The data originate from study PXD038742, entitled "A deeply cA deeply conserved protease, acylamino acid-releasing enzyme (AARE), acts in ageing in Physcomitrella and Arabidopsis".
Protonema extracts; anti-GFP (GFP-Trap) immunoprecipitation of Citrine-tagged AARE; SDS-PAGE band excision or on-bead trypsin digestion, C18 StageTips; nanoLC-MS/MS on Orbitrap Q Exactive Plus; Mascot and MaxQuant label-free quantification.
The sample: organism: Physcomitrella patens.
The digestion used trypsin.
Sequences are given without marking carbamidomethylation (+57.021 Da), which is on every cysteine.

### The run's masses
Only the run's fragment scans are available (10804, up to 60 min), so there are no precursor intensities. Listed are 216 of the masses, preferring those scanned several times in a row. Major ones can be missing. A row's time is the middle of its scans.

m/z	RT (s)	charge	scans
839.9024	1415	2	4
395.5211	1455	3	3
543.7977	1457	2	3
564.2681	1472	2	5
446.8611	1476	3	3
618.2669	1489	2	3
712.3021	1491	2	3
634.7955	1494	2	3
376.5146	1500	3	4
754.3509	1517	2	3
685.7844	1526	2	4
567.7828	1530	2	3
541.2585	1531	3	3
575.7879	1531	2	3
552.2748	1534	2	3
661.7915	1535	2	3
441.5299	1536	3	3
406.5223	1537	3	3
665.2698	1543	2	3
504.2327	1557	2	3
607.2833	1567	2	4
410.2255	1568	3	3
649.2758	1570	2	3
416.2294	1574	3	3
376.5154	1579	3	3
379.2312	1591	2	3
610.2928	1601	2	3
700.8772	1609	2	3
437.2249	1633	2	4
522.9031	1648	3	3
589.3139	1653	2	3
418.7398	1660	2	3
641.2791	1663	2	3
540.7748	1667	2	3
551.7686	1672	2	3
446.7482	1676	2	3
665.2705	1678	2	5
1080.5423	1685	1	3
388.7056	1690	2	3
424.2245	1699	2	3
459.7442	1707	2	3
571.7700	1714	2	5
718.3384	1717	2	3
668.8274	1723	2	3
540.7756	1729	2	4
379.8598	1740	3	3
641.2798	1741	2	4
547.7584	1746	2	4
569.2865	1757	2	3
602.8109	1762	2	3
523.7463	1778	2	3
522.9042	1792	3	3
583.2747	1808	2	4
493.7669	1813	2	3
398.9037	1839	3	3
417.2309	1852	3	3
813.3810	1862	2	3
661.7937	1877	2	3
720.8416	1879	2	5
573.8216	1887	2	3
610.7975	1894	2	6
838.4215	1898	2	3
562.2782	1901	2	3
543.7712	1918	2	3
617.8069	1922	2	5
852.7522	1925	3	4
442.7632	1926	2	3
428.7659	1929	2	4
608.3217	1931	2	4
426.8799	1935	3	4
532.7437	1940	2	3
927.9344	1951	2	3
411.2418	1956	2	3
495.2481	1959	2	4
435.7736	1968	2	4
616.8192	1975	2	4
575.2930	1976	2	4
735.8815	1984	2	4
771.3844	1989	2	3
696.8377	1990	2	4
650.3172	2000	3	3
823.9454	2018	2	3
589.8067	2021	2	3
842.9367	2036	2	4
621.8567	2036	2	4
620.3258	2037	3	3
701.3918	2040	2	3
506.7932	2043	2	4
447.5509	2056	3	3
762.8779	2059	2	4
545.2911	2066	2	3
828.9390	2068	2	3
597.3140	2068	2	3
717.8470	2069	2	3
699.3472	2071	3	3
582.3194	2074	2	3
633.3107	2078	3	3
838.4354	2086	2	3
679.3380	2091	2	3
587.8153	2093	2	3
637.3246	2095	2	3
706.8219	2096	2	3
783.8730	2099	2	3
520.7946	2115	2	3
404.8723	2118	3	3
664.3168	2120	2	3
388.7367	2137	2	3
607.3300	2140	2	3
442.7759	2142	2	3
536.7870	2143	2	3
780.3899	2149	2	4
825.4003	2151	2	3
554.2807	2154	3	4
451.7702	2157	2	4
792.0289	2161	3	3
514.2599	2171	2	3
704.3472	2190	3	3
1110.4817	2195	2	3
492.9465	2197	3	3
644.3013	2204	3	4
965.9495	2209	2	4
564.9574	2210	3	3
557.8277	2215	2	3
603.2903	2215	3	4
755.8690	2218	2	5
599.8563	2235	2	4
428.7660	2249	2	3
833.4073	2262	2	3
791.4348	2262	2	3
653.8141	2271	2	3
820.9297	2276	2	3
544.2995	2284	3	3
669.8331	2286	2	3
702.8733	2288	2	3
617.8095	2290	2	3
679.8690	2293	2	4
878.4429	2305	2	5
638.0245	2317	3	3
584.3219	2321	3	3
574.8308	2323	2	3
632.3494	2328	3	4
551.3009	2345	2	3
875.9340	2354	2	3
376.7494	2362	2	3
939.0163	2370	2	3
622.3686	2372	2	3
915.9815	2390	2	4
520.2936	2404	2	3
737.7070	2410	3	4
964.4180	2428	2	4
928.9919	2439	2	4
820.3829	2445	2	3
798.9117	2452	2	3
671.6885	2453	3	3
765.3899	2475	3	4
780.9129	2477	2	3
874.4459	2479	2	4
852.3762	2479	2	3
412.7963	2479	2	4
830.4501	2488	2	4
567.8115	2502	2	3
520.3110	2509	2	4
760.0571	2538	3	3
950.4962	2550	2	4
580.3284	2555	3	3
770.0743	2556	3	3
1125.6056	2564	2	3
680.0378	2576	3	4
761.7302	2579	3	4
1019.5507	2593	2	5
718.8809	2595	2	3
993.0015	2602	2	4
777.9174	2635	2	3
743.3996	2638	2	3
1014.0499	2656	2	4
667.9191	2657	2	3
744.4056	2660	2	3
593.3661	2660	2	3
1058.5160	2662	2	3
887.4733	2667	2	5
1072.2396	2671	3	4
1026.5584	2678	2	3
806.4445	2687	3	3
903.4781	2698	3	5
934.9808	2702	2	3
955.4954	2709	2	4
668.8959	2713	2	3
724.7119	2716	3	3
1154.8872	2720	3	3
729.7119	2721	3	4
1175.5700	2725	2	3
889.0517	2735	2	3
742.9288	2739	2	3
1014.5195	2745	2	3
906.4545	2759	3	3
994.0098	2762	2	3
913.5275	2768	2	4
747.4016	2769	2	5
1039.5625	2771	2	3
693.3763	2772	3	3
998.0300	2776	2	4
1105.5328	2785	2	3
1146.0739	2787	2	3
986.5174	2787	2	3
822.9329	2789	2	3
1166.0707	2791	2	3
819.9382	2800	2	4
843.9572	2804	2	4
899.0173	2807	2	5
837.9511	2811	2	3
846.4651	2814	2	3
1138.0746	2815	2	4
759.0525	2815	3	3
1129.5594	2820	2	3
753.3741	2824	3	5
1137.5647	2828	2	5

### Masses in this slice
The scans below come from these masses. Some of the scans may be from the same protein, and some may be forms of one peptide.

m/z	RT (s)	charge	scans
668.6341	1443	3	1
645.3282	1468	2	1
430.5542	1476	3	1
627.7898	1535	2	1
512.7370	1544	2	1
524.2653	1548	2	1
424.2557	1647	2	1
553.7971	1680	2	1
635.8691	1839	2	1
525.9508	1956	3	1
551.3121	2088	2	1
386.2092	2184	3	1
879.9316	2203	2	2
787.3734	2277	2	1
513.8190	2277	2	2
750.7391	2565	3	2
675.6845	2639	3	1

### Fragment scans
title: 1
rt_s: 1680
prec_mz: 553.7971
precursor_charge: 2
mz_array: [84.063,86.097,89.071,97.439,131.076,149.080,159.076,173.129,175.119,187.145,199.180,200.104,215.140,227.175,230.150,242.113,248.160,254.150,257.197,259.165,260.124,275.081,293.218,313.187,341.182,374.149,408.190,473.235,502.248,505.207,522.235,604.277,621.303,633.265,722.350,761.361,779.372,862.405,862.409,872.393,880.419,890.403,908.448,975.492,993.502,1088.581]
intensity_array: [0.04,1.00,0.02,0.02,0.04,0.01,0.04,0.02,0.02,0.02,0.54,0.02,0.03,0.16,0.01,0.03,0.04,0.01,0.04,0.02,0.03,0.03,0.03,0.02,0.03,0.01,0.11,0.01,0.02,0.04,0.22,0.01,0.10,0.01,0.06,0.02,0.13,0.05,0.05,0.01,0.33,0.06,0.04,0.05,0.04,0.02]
Putative IDs:
- ILTGTVNCTK [0.99]
Peak identities:
86.097,Imm-L/I
159.076,internal TG
187.145,internal LT-28
199.180,a2
215.140,internal LT
227.175,b2
230.150,y2-18
242.113,internal TGT-18
248.160,y2
260.124,internal TGT
275.081,internal NC
374.149,internal VNC
408.190,y3
505.207,y4-17
522.235,y4
604.277,y5-17
621.303,y5
722.350,y6
761.361,y7-18
779.372,y7
862.409,y8-18
880.419,y8
975.492,y9-18
993.502,y9

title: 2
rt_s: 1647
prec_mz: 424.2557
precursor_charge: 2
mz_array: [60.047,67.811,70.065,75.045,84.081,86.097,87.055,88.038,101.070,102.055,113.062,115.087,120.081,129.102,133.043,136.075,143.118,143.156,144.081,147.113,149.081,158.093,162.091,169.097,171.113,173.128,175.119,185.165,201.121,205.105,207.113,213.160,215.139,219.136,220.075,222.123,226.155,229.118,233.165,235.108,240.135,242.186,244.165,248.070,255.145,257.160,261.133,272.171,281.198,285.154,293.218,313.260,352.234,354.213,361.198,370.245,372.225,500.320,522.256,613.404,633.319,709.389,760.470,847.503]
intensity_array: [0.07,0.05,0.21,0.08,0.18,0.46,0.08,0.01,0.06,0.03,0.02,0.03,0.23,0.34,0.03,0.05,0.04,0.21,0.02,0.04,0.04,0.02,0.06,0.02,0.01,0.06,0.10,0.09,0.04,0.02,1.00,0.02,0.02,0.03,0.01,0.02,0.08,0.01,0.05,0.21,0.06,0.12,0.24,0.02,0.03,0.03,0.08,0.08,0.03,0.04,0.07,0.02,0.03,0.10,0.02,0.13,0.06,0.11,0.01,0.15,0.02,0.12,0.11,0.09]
Putative IDs:
- SFLKQPK [0.99]
Peak identities:
70.065,Imm-P
84.081,Imm-K-17
86.097,Imm-L/I
101.070,Imm-Q
120.081,Imm-F
129.102,y1-18
147.113,y1
207.113,a2
226.155,y2-18
235.108,b2
242.186,internal LK
244.165,y2
257.160,internal KQ
354.213,y3-18
370.245,internal LKQ
372.225,y3
500.320,y4
613.404,y5
760.470,y6
847.503,precursor

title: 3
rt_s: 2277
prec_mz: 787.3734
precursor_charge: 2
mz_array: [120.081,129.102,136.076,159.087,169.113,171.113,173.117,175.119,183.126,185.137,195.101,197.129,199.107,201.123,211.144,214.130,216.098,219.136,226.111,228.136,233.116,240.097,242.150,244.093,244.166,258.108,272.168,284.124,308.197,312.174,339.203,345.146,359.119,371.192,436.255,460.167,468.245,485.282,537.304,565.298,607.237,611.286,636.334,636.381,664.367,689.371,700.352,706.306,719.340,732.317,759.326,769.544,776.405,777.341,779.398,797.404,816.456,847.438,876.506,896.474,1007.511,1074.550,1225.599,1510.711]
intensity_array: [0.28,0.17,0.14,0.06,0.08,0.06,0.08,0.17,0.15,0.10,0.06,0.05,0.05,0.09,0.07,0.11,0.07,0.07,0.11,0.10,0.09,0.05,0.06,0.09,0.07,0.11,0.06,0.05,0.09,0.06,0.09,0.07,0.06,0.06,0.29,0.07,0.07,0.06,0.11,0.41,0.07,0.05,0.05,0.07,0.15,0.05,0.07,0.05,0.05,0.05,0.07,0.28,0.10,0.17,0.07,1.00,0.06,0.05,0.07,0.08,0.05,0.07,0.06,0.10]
Putative IDs:
- FTNEDVAPPLQEVD [0.90]
Peak identities:
120.081,Imm-F
233.116,y2
308.197,internal PPL
339.203,internal PLQ
359.119,internal NED
371.192,internal LQE
436.255,internal PPLQ
460.167,internal TNED
468.245,internal PLQE
565.298,internal PPLQE
607.237,b5
664.367,internal PPLQEV
700.352,y6
706.306,b6
759.326,b7-18
777.341,b7
779.398,y7-18
797.404,y7

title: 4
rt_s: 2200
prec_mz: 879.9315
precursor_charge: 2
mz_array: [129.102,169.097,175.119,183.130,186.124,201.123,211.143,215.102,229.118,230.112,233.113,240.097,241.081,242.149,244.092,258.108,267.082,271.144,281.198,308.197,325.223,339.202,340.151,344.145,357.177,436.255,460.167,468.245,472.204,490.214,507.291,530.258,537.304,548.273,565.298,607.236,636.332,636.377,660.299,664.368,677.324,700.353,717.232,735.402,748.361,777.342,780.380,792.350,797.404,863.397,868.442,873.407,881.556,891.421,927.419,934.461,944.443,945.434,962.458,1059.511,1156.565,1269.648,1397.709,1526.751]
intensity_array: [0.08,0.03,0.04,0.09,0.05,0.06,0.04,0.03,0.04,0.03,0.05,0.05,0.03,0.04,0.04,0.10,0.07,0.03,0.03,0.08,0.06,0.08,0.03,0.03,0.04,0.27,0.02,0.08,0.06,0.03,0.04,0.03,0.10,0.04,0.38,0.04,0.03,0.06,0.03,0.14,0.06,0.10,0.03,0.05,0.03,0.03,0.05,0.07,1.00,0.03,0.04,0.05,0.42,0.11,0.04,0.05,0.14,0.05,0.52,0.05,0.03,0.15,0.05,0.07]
Compared with scan 3, this peptide measures about 185.12 Da heavier. Recurring here: scan 3's y2, y6 and y7. Moved by the same mass: that scan's b5 to 792.350 (b7 here), b6 to 891.421 (b8 here), b7 to 962.458 (b9 here).
Putative IDs:
- GKFTNEDVAPPLQEVD [0.99]
Peak identities:
169.097,b2-17
186.124,b2
201.123,internal EV-28
211.143,internal PL
215.102,y2-18
229.118,internal EV
230.112,internal QE-28
233.113,y2
240.097,internal QE-18
242.149,internal LQ
244.092,internal NE
258.108,internal QE
308.197,internal PPL
339.202,internal PLQ
344.145,y3-18
357.177,internal QEV
436.255,internal PPLQ
460.167,internal TNED
468.245,internal PLQE
472.204,y4-18
490.214,y4
530.258,b10^2
565.298,internal PPLQE
660.299,b6-17
664.368,internal PPLQEV
677.324,b6
700.353,y6
780.380,y7-17
792.350,b7
797.404,y7
868.442,y8
873.407,b8-18
891.421,b8
934.461,a9
944.443,b9-18
945.434,b9-17
962.458,b9
1059.511,b10
1156.565,b11
1269.648,b12
1397.709,b13
1526.751,b14

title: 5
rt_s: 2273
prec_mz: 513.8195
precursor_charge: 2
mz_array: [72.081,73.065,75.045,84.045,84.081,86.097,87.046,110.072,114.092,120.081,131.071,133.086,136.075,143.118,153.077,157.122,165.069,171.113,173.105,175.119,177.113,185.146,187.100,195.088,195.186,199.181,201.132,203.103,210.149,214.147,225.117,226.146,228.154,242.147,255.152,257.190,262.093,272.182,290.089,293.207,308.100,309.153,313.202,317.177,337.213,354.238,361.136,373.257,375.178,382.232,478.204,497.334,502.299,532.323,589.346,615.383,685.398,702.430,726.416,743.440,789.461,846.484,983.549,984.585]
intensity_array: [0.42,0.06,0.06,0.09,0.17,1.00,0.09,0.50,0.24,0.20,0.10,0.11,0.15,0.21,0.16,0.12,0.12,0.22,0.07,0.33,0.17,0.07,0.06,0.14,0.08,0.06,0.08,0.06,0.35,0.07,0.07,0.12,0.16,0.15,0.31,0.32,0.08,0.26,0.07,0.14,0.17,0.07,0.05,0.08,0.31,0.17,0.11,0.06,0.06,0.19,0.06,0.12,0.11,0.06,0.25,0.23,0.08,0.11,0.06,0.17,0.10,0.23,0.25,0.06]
Putative IDs:
- VAIQIEVVR [0.99]
Peak identities:
72.081,Imm-V
84.045,Imm-E-18
86.097,Imm-L/I
143.118,a2
171.113,b2
175.119,y1
373.257,y3
502.299,y4
615.383,y5
726.416,y6-17
743.440,y6

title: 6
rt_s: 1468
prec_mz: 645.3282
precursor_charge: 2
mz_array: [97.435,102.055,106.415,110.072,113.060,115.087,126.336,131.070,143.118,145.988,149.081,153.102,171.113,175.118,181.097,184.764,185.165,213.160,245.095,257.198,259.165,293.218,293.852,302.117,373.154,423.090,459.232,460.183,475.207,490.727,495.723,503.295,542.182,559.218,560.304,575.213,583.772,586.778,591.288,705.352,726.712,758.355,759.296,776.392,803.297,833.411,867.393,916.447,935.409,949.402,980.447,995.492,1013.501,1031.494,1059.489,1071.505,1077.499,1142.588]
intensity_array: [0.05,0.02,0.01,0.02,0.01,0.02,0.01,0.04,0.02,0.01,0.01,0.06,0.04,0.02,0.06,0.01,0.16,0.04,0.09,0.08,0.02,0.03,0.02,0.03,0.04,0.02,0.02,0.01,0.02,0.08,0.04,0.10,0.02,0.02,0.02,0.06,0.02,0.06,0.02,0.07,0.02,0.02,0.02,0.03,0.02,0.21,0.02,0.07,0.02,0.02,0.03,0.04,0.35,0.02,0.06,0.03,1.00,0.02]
Putative IDs:
- VIPM[Oxidation]GASDGGNKK [0.99]
Peak identities:
185.165,a2
213.160,b2
245.095,internal PM[Oxidation]
257.198,y2-18
302.117,internal PM[Oxidation]G
373.154,internal PM[Oxidation]GA
460.183,internal PM[Oxidation]GAS
490.727,y10^2
503.295,y5
575.213,internal PM[Oxidation]GASD
705.352,y7
776.392,y8
833.411,y9
916.447,y10-64
980.447,y10
1013.501,y11-64
1059.489,y11-18
1077.499,y11

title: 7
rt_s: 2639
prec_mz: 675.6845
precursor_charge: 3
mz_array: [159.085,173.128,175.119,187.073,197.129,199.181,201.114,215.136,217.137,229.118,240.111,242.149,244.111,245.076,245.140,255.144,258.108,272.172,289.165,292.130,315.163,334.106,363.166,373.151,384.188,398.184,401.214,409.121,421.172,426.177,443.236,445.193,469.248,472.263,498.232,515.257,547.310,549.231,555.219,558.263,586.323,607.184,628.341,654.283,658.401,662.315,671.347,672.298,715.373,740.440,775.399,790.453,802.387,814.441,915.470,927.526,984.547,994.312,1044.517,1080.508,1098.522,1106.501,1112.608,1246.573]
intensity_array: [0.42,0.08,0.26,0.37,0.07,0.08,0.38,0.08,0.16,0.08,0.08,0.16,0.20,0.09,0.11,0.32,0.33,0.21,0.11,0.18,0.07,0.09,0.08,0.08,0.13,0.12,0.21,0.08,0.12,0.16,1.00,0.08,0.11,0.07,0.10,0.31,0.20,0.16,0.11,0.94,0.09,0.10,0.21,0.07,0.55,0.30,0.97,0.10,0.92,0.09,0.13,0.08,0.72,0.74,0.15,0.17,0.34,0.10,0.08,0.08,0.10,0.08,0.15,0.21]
Putative IDs:
- EAGWEVLQQGLVSINPER [0.98]
Peak identities:
175.119,y1
258.108,b3
373.151,internal GWE
384.188,y3-17
401.214,y3
426.177,b4-18
498.232,y4-17
515.257,y4
555.219,b5-18
628.341,y5
654.283,b6-18
672.298,b6
715.373,y6
814.441,y7
927.526,y8
984.547,y9
1080.508,b10-18
1098.522,b10
1112.608,y10
Probably mixed in: DAAYQIISDELMLDGNPR/3 at m/z 674.33, with b2 187.073, y2 272.172, b4 421.172, y4 443.236, b5 549.231, y5 558.263, b6 662.315, y6 671.347, b7 775.399, y7 802.387, y8 915.470, y9 1044.517, b10 1106.501, y11 1246.573

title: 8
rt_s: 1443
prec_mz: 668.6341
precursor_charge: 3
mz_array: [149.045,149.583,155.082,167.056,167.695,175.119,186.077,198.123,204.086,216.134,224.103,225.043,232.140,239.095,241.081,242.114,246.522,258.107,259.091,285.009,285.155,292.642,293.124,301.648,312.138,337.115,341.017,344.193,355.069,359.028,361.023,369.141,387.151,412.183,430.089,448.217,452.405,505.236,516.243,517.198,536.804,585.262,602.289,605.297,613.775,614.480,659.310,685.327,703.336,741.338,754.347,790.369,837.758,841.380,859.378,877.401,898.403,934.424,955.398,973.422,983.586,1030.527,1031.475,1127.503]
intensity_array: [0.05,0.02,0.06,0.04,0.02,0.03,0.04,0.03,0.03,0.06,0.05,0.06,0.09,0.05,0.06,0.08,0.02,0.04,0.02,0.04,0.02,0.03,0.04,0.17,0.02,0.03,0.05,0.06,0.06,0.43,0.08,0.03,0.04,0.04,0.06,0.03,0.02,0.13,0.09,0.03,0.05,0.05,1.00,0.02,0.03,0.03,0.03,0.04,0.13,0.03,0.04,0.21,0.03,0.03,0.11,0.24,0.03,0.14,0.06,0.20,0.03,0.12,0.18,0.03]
Putative IDs:
- SKQEEEQNPGSSTPGSEGR [0.99]
Peak identities:
155.082,internal PG
175.119,y1
198.123,b2-18
216.134,b2
224.103,internal PGS-18
232.140,y2
241.081,internal EE-18
242.114,internal PGS
258.107,internal QE
259.091,internal EE
344.193,b3
369.141,internal QEE-18
387.151,internal QEE
448.217,y4
505.236,y5
516.243,y11^2
685.327,y7-18
703.336,y7
790.369,y8
859.378,b7
877.401,y9
934.424,y10
973.422,b8
1031.475,y11
1127.503,b10

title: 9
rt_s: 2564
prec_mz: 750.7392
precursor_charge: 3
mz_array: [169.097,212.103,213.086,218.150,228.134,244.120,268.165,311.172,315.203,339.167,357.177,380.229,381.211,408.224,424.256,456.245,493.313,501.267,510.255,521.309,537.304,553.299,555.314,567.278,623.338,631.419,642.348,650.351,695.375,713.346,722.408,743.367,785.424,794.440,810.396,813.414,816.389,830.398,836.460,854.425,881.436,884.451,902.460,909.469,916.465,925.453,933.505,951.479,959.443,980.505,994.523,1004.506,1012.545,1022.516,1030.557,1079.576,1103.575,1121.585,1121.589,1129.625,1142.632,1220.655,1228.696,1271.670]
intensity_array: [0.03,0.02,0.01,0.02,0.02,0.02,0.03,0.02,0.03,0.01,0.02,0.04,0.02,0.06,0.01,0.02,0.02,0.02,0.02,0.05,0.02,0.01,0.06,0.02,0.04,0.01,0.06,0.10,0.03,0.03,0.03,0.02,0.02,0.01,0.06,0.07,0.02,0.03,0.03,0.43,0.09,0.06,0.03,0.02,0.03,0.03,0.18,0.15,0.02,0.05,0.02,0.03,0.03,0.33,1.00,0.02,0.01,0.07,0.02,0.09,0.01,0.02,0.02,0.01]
Putative IDs: none found

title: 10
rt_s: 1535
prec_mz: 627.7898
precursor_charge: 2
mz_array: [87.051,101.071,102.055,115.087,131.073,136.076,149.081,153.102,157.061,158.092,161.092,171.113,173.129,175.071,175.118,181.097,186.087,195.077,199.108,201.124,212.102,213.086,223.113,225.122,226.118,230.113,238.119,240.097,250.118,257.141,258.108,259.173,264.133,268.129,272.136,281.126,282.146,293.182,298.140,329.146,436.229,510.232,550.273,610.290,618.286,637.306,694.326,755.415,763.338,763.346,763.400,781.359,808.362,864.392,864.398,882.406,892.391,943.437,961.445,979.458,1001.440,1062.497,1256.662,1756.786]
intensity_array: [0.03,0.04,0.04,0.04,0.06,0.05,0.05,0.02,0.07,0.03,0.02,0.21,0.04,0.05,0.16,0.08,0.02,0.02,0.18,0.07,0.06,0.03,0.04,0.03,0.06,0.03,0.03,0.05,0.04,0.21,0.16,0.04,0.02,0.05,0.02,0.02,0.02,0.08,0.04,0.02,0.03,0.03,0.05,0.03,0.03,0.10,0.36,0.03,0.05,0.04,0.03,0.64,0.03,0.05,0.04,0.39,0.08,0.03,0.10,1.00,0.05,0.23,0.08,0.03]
Putative IDs:
- SSTPTSGSNFNR [0.99]
Peak identities:
157.061,b2-18
158.092,y1-17
171.113,internal TP-28
175.071,b2
175.118,y1
181.097,internal TP-18
199.108,internal TP
258.108,b3-18
272.136,y2-17
436.229,y3
550.273,y4
637.306,y5
694.326,y6
763.346,y7-18
781.359,y7
864.398,y8-18
882.406,y8
961.445,y9-18
979.458,y9
1062.497,y10-18

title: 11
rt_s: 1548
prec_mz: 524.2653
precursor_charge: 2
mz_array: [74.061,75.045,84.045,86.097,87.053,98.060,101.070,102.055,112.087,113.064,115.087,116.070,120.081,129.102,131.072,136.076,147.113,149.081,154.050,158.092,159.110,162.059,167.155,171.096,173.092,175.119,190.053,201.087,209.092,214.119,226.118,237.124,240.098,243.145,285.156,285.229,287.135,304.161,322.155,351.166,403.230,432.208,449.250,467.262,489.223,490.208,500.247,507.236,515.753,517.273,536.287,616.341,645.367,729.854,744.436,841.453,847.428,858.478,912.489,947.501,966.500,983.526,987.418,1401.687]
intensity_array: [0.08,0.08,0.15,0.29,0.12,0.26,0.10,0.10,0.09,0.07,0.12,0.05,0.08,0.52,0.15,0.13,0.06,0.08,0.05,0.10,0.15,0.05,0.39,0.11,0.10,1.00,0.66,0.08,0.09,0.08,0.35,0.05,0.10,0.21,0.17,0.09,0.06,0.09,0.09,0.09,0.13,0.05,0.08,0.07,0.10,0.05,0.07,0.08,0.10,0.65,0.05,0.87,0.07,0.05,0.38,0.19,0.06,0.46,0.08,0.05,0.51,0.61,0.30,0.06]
Putative IDs:
- [Acetyl]-M[Oxidation]NKVNVER [0.99]
Peak identities:
84.045,Imm-E-18
102.055,Imm-E
112.087,Imm-R-17
158.092,y1-17
162.059,a1
175.119,y1
190.053,b1
214.119,internal VN
240.098,b2-64
243.145,internal NK
287.135,y2-17
304.161,y2
403.230,y3
467.262,b4-64
500.247,y4-17
515.753,precursor-17^2
517.273,y4
616.341,y5
744.436,y6
841.453,y7-17
858.478,y7

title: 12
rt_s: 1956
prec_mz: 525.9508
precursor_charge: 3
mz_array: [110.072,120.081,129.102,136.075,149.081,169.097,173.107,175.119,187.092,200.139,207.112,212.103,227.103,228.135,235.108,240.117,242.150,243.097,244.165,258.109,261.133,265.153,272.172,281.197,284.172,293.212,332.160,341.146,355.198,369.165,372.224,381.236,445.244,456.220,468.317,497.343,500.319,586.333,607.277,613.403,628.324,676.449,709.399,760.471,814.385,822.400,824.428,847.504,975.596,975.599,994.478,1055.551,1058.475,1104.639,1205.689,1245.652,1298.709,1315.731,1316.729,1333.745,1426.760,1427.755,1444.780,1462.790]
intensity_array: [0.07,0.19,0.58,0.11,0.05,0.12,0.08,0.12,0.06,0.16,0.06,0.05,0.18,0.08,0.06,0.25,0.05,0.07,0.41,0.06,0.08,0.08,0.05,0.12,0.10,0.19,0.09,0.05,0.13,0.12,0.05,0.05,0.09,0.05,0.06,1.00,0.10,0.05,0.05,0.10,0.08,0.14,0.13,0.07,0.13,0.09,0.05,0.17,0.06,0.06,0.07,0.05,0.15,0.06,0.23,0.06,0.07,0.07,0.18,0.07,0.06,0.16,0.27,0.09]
Relative to scan 2, the neutral mass is about 728.33 Da heavier. Shared peaks include scan 2's y2, y3, y4, y5 and y6.
Putative IDs:
- [Acetyl]-AEQTEKSFLKQPK [0.99]
Peak identities:
120.081,Imm-F
129.102,y1-18
242.150,y4-17^2
243.097,b2
244.165,y2
355.198,y3-17
372.224,y3
500.319,y4
613.403,y5
760.471,y6
847.504,y7
975.599,y8
1104.639,y9
1205.689,y10
1315.731,y11-18
1316.729,y11-17
1333.745,y11
1444.780,y12-18
1462.790,y12

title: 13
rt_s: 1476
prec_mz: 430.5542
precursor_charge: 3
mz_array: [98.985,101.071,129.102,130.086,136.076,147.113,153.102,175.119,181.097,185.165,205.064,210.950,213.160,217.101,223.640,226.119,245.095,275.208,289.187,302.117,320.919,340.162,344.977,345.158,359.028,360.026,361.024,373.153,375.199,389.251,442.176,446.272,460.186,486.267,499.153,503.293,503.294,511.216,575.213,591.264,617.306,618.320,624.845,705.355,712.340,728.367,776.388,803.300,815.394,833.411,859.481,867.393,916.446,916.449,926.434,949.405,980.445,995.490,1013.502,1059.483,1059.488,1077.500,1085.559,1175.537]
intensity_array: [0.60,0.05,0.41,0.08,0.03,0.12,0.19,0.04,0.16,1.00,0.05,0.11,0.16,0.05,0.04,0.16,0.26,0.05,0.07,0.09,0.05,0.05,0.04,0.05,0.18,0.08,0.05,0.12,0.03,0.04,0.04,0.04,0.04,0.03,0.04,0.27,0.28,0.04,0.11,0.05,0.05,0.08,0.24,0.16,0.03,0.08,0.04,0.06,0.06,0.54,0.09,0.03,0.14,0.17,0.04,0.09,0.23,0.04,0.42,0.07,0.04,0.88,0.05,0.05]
Same neutral mass as scan 6, in a different charge state and at about the same time. Recurring here: that scan's b2, y5, y7, y8, y9, y10 and y11.
Putative IDs:
- VIPM[Oxidation]GASDGGNKK [0.99]
Peak identities:
129.102,y1-18
130.086,y1-17
147.113,y1
185.165,a2
205.064,internal M[Oxidation]G
213.160,b2
217.101,internal PM[Oxidation]-28
223.640,y4^2
245.095,internal PM[Oxidation]
275.208,y2
302.117,internal PM[Oxidation]G
373.153,internal PM[Oxidation]GA
389.251,y3
446.272,y4
460.186,internal PM[Oxidation]GAS
486.267,y5-17
503.293,y5
575.213,internal PM[Oxidation]GASD
618.320,y6
705.355,y7
776.388,y8
815.394,y9-18
833.411,y9
916.449,y10-64
980.445,y10
1013.502,y11-64
1059.488,y11-18
1077.500,y11

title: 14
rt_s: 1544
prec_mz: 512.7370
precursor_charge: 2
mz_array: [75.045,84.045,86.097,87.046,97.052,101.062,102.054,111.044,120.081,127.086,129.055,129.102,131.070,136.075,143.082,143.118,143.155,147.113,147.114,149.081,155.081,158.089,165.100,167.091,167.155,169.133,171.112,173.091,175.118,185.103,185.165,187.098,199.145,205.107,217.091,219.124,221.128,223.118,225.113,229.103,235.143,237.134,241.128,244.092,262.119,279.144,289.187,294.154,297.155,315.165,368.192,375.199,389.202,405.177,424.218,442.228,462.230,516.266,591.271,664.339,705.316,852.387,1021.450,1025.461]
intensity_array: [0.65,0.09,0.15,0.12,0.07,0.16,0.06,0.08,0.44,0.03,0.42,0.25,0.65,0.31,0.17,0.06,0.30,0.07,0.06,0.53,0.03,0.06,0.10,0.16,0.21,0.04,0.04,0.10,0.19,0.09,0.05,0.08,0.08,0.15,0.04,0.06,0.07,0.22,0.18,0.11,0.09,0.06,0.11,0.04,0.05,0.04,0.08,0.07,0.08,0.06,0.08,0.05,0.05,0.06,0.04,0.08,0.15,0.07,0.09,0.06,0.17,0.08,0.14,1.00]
Putative IDs:
- ATFNESAER [0.90]
Peak identities:
84.045,Imm-E-18
102.054,Imm-E
120.081,Imm-F
155.081,b2-18
158.089,y1-17
173.091,b2
175.118,y1
375.199,y3
462.230,y4
591.271,y5
705.316,y6
852.387,y7

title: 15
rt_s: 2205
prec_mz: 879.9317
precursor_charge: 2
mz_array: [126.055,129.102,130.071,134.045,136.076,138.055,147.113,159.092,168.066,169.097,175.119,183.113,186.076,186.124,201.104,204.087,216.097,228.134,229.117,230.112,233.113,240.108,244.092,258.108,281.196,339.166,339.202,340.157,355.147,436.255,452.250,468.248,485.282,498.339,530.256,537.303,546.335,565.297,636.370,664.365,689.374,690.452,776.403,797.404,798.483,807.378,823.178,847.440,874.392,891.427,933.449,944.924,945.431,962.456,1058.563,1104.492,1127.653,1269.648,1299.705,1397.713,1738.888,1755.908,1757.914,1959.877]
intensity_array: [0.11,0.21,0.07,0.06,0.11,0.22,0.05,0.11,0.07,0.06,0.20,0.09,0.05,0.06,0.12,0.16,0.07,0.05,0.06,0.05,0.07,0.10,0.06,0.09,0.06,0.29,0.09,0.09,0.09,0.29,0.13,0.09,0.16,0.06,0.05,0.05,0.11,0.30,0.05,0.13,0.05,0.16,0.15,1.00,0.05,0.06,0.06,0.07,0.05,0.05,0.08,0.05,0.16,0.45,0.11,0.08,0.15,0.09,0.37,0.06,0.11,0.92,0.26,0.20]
Same precursor as scan 4 and at about the same time. Shared peaks include scan 4's b2, b8, b9, b10^2, b12, b13, y2 and y7.
Putative IDs:
- GKFTNEDVAPPLQEVD [0.98]
Peak identities:
134.045,y1
169.097,b2-17
186.124,b2
233.113,y2
339.202,internal PLQ
436.255,internal PPLQ
468.248,internal PLQE
530.256,b10^2
565.297,internal PPLQE
664.365,internal PPLQEV
797.404,y7
874.392,b8-17
891.427,b8
945.431,b9-17
962.456,b9
1269.648,b12
1397.713,b13

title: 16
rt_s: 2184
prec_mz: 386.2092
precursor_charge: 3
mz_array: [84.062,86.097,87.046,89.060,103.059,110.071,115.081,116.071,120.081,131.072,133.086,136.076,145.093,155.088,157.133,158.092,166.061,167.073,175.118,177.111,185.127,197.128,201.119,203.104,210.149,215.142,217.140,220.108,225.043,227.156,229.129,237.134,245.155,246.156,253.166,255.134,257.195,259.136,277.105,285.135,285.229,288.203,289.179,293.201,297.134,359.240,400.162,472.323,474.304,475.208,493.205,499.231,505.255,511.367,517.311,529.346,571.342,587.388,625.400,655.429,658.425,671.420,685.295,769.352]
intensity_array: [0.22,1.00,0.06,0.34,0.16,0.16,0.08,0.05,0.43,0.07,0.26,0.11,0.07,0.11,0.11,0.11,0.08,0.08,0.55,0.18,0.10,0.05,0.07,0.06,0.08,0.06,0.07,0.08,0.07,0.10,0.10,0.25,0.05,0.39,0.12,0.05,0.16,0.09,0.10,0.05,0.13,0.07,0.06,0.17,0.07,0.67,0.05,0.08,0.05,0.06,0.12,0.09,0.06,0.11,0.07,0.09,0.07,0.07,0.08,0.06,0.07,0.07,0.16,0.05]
Putative IDs:
- VHFDEGLLAR [0.99]
Peak identities:
86.097,Imm-L/I
110.071,Imm-H
120.081,Imm-F
157.133,internal LA-28
158.092,y1-17
175.118,y1
185.127,internal LA
229.129,y2-17
237.134,b2
246.156,y2
285.135,internal HF
359.240,y3
400.162,internal HFD
472.323,y4
499.231,b4
529.346,y5
685.295,b6

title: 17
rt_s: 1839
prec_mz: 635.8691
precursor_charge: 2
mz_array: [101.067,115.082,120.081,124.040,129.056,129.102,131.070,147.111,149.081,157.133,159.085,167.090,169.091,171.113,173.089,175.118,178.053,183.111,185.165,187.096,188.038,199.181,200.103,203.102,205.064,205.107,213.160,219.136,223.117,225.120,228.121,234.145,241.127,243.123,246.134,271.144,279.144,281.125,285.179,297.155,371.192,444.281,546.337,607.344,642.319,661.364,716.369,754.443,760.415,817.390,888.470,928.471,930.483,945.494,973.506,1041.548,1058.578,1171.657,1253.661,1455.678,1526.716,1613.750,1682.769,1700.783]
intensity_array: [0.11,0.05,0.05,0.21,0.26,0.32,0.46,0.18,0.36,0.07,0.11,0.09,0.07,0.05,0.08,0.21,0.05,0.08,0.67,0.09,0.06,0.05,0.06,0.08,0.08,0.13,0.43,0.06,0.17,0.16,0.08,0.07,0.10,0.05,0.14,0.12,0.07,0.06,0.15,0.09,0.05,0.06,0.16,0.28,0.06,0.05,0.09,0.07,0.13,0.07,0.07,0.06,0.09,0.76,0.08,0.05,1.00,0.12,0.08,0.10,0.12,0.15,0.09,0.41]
Putative IDs:
- VIIGQCRPLSK [0.99]
Peak identities:
129.102,y1-18
147.111,y1
185.165,a2
213.160,b2
234.145,y2
444.281,y4
760.415,y6
888.470,y7
928.471,y8-17
945.494,y8
1041.548,y9-17
1058.578,y9
1171.657,y10

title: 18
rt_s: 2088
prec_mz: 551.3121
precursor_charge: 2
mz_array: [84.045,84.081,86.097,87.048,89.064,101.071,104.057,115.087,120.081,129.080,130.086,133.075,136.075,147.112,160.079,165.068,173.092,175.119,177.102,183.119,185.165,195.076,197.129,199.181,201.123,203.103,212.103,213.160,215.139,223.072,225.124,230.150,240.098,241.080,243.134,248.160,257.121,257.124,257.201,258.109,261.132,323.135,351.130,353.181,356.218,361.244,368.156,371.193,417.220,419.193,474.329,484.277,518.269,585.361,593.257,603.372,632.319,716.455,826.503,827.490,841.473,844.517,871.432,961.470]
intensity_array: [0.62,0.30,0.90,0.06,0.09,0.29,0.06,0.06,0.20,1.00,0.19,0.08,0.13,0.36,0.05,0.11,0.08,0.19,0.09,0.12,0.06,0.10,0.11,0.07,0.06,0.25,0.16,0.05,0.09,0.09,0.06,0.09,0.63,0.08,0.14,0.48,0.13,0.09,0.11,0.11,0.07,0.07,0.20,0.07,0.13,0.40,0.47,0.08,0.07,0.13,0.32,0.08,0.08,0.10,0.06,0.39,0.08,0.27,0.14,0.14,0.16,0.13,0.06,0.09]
Putative IDs:
- EQQLEILTK [0.99]
Peak identities:
84.045,Imm-E-18
84.081,Imm-K-17
86.097,Imm-L/I
101.071,Imm-Q
130.086,y1-17
147.112,y1
197.129,internal LT-18
215.139,internal LT
225.124,internal LE-18
230.150,y2-18
240.098,b2-18
241.080,b2-17
243.134,internal LE
248.160,y2
257.124,internal QQ
258.109,b2
353.181,internal QLE-18
356.218,internal LEI
361.244,y3
368.156,b3-18
371.193,internal QLE
474.329,y4
484.277,internal QLEI
585.361,y5-18
603.372,y5
716.455,y6
826.503,y7-18
827.490,y7-17
844.517,y7

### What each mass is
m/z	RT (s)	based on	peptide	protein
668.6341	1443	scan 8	SKQEEEQNPGSSTPGSEGR	AtTam37 zinc finger domain-containing protein (A0A2K1LAM4)
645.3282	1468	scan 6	VIPM[Oxidation]GASDGGNKK	Small ribosomal subunit protein uS17 N-terminal domain-containing protein (A9RQ30)
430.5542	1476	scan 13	VIPM[Oxidation]GASDGGNKK	Small ribosomal subunit protein uS17 N-terminal domain-containing protein (A9RQ30)
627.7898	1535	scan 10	SSTPTSGSNFNR	ZFYVE26-like TPR repeats domain-containing protein (A0A2K1IWX3)
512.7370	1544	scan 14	ATFNESAER	ZFYVE26-like TPR repeats domain-containing protein (A0A2K1IWX3)
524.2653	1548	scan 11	[Acetyl]-M[Oxidation]NKVNVER	AtTam37 zinc finger domain-containing protein (A0A2K1LAM4)
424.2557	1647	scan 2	SFLKQPK	Small ribosomal subunit protein uS17 N-terminal domain-containing protein (A9RQ30)
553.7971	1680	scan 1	ILTGTVNCTK	Small ribosomal subunit protein uS17 N-terminal domain-containing protein (A9RQ30)
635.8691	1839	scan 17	VIIGQCRPLSK	Small ribosomal subunit protein uS17 N-terminal domain-containing protein (A9RQ30)
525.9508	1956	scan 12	[Acetyl]-AEQTEKSFLKQPK	Small ribosomal subunit protein uS17 N-terminal domain-containing protein (A9RQ30)
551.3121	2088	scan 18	EQQLEILTK	AtTam37 zinc finger domain-containing protein (A0A2K1LAM4)
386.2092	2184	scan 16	VHFDEGLLAR	ZFYVE26-like TPR repeats domain-containing protein (A0A2K1IWX3)
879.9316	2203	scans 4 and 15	GKFTNEDVAPPLQEVD	KOW domain-containing protein (A0A2K1KNX2)
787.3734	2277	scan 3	FTNEDVAPPLQEVD	KOW domain-containing protein (A0A2K1KNX2)
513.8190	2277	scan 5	VAIQIEVVR	ZFYVE26-like TPR repeats domain-containing protein (A0A2K1IWX3)
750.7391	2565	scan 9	unknown	-
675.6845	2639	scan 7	EAGWEVLQQGLVSINPER	AtTam37 zinc finger domain-containing protein (A0A2K1LAM4)

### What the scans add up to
- Scans 1, 2, 6, 12, 13 and 17: 5 peptides of Small ribosomal subunit protein uS17 N-terminal domain-containing protein (LOC112278056, A9RQ30, Physcomitrium patens). These scans cover residues 2-14, 71-80, 124-134 and 143-155 of its 160 residues.
- Scans 3, 4 and 15: 2 peptides of KOW domain-containing protein (LOC112280989, A0A2K1KNX2, Physcomitrium patens). These scans cover residues 174-189 of its 189 residues.
- Scans 5, 10, 14 and 16: 4 peptides of ZFYVE26-like TPR repeats domain-containing protein (LOC112295824, A0A2K1IWX3, Physcomitrium patens). These scans cover residues 1820-1831, 1973-1981, 2420-2429 and 2464-2472 of its 2647 residues.
- Scans 7, 8, 11 and 18: 4 peptides of AtTam37 zinc finger domain-containing protein (LOC112280408, A0A2K1LAM4, Physcomitrium patens). These scans cover residues 1-8, 253-270, 357-365 and 374-392 of its 455 residues.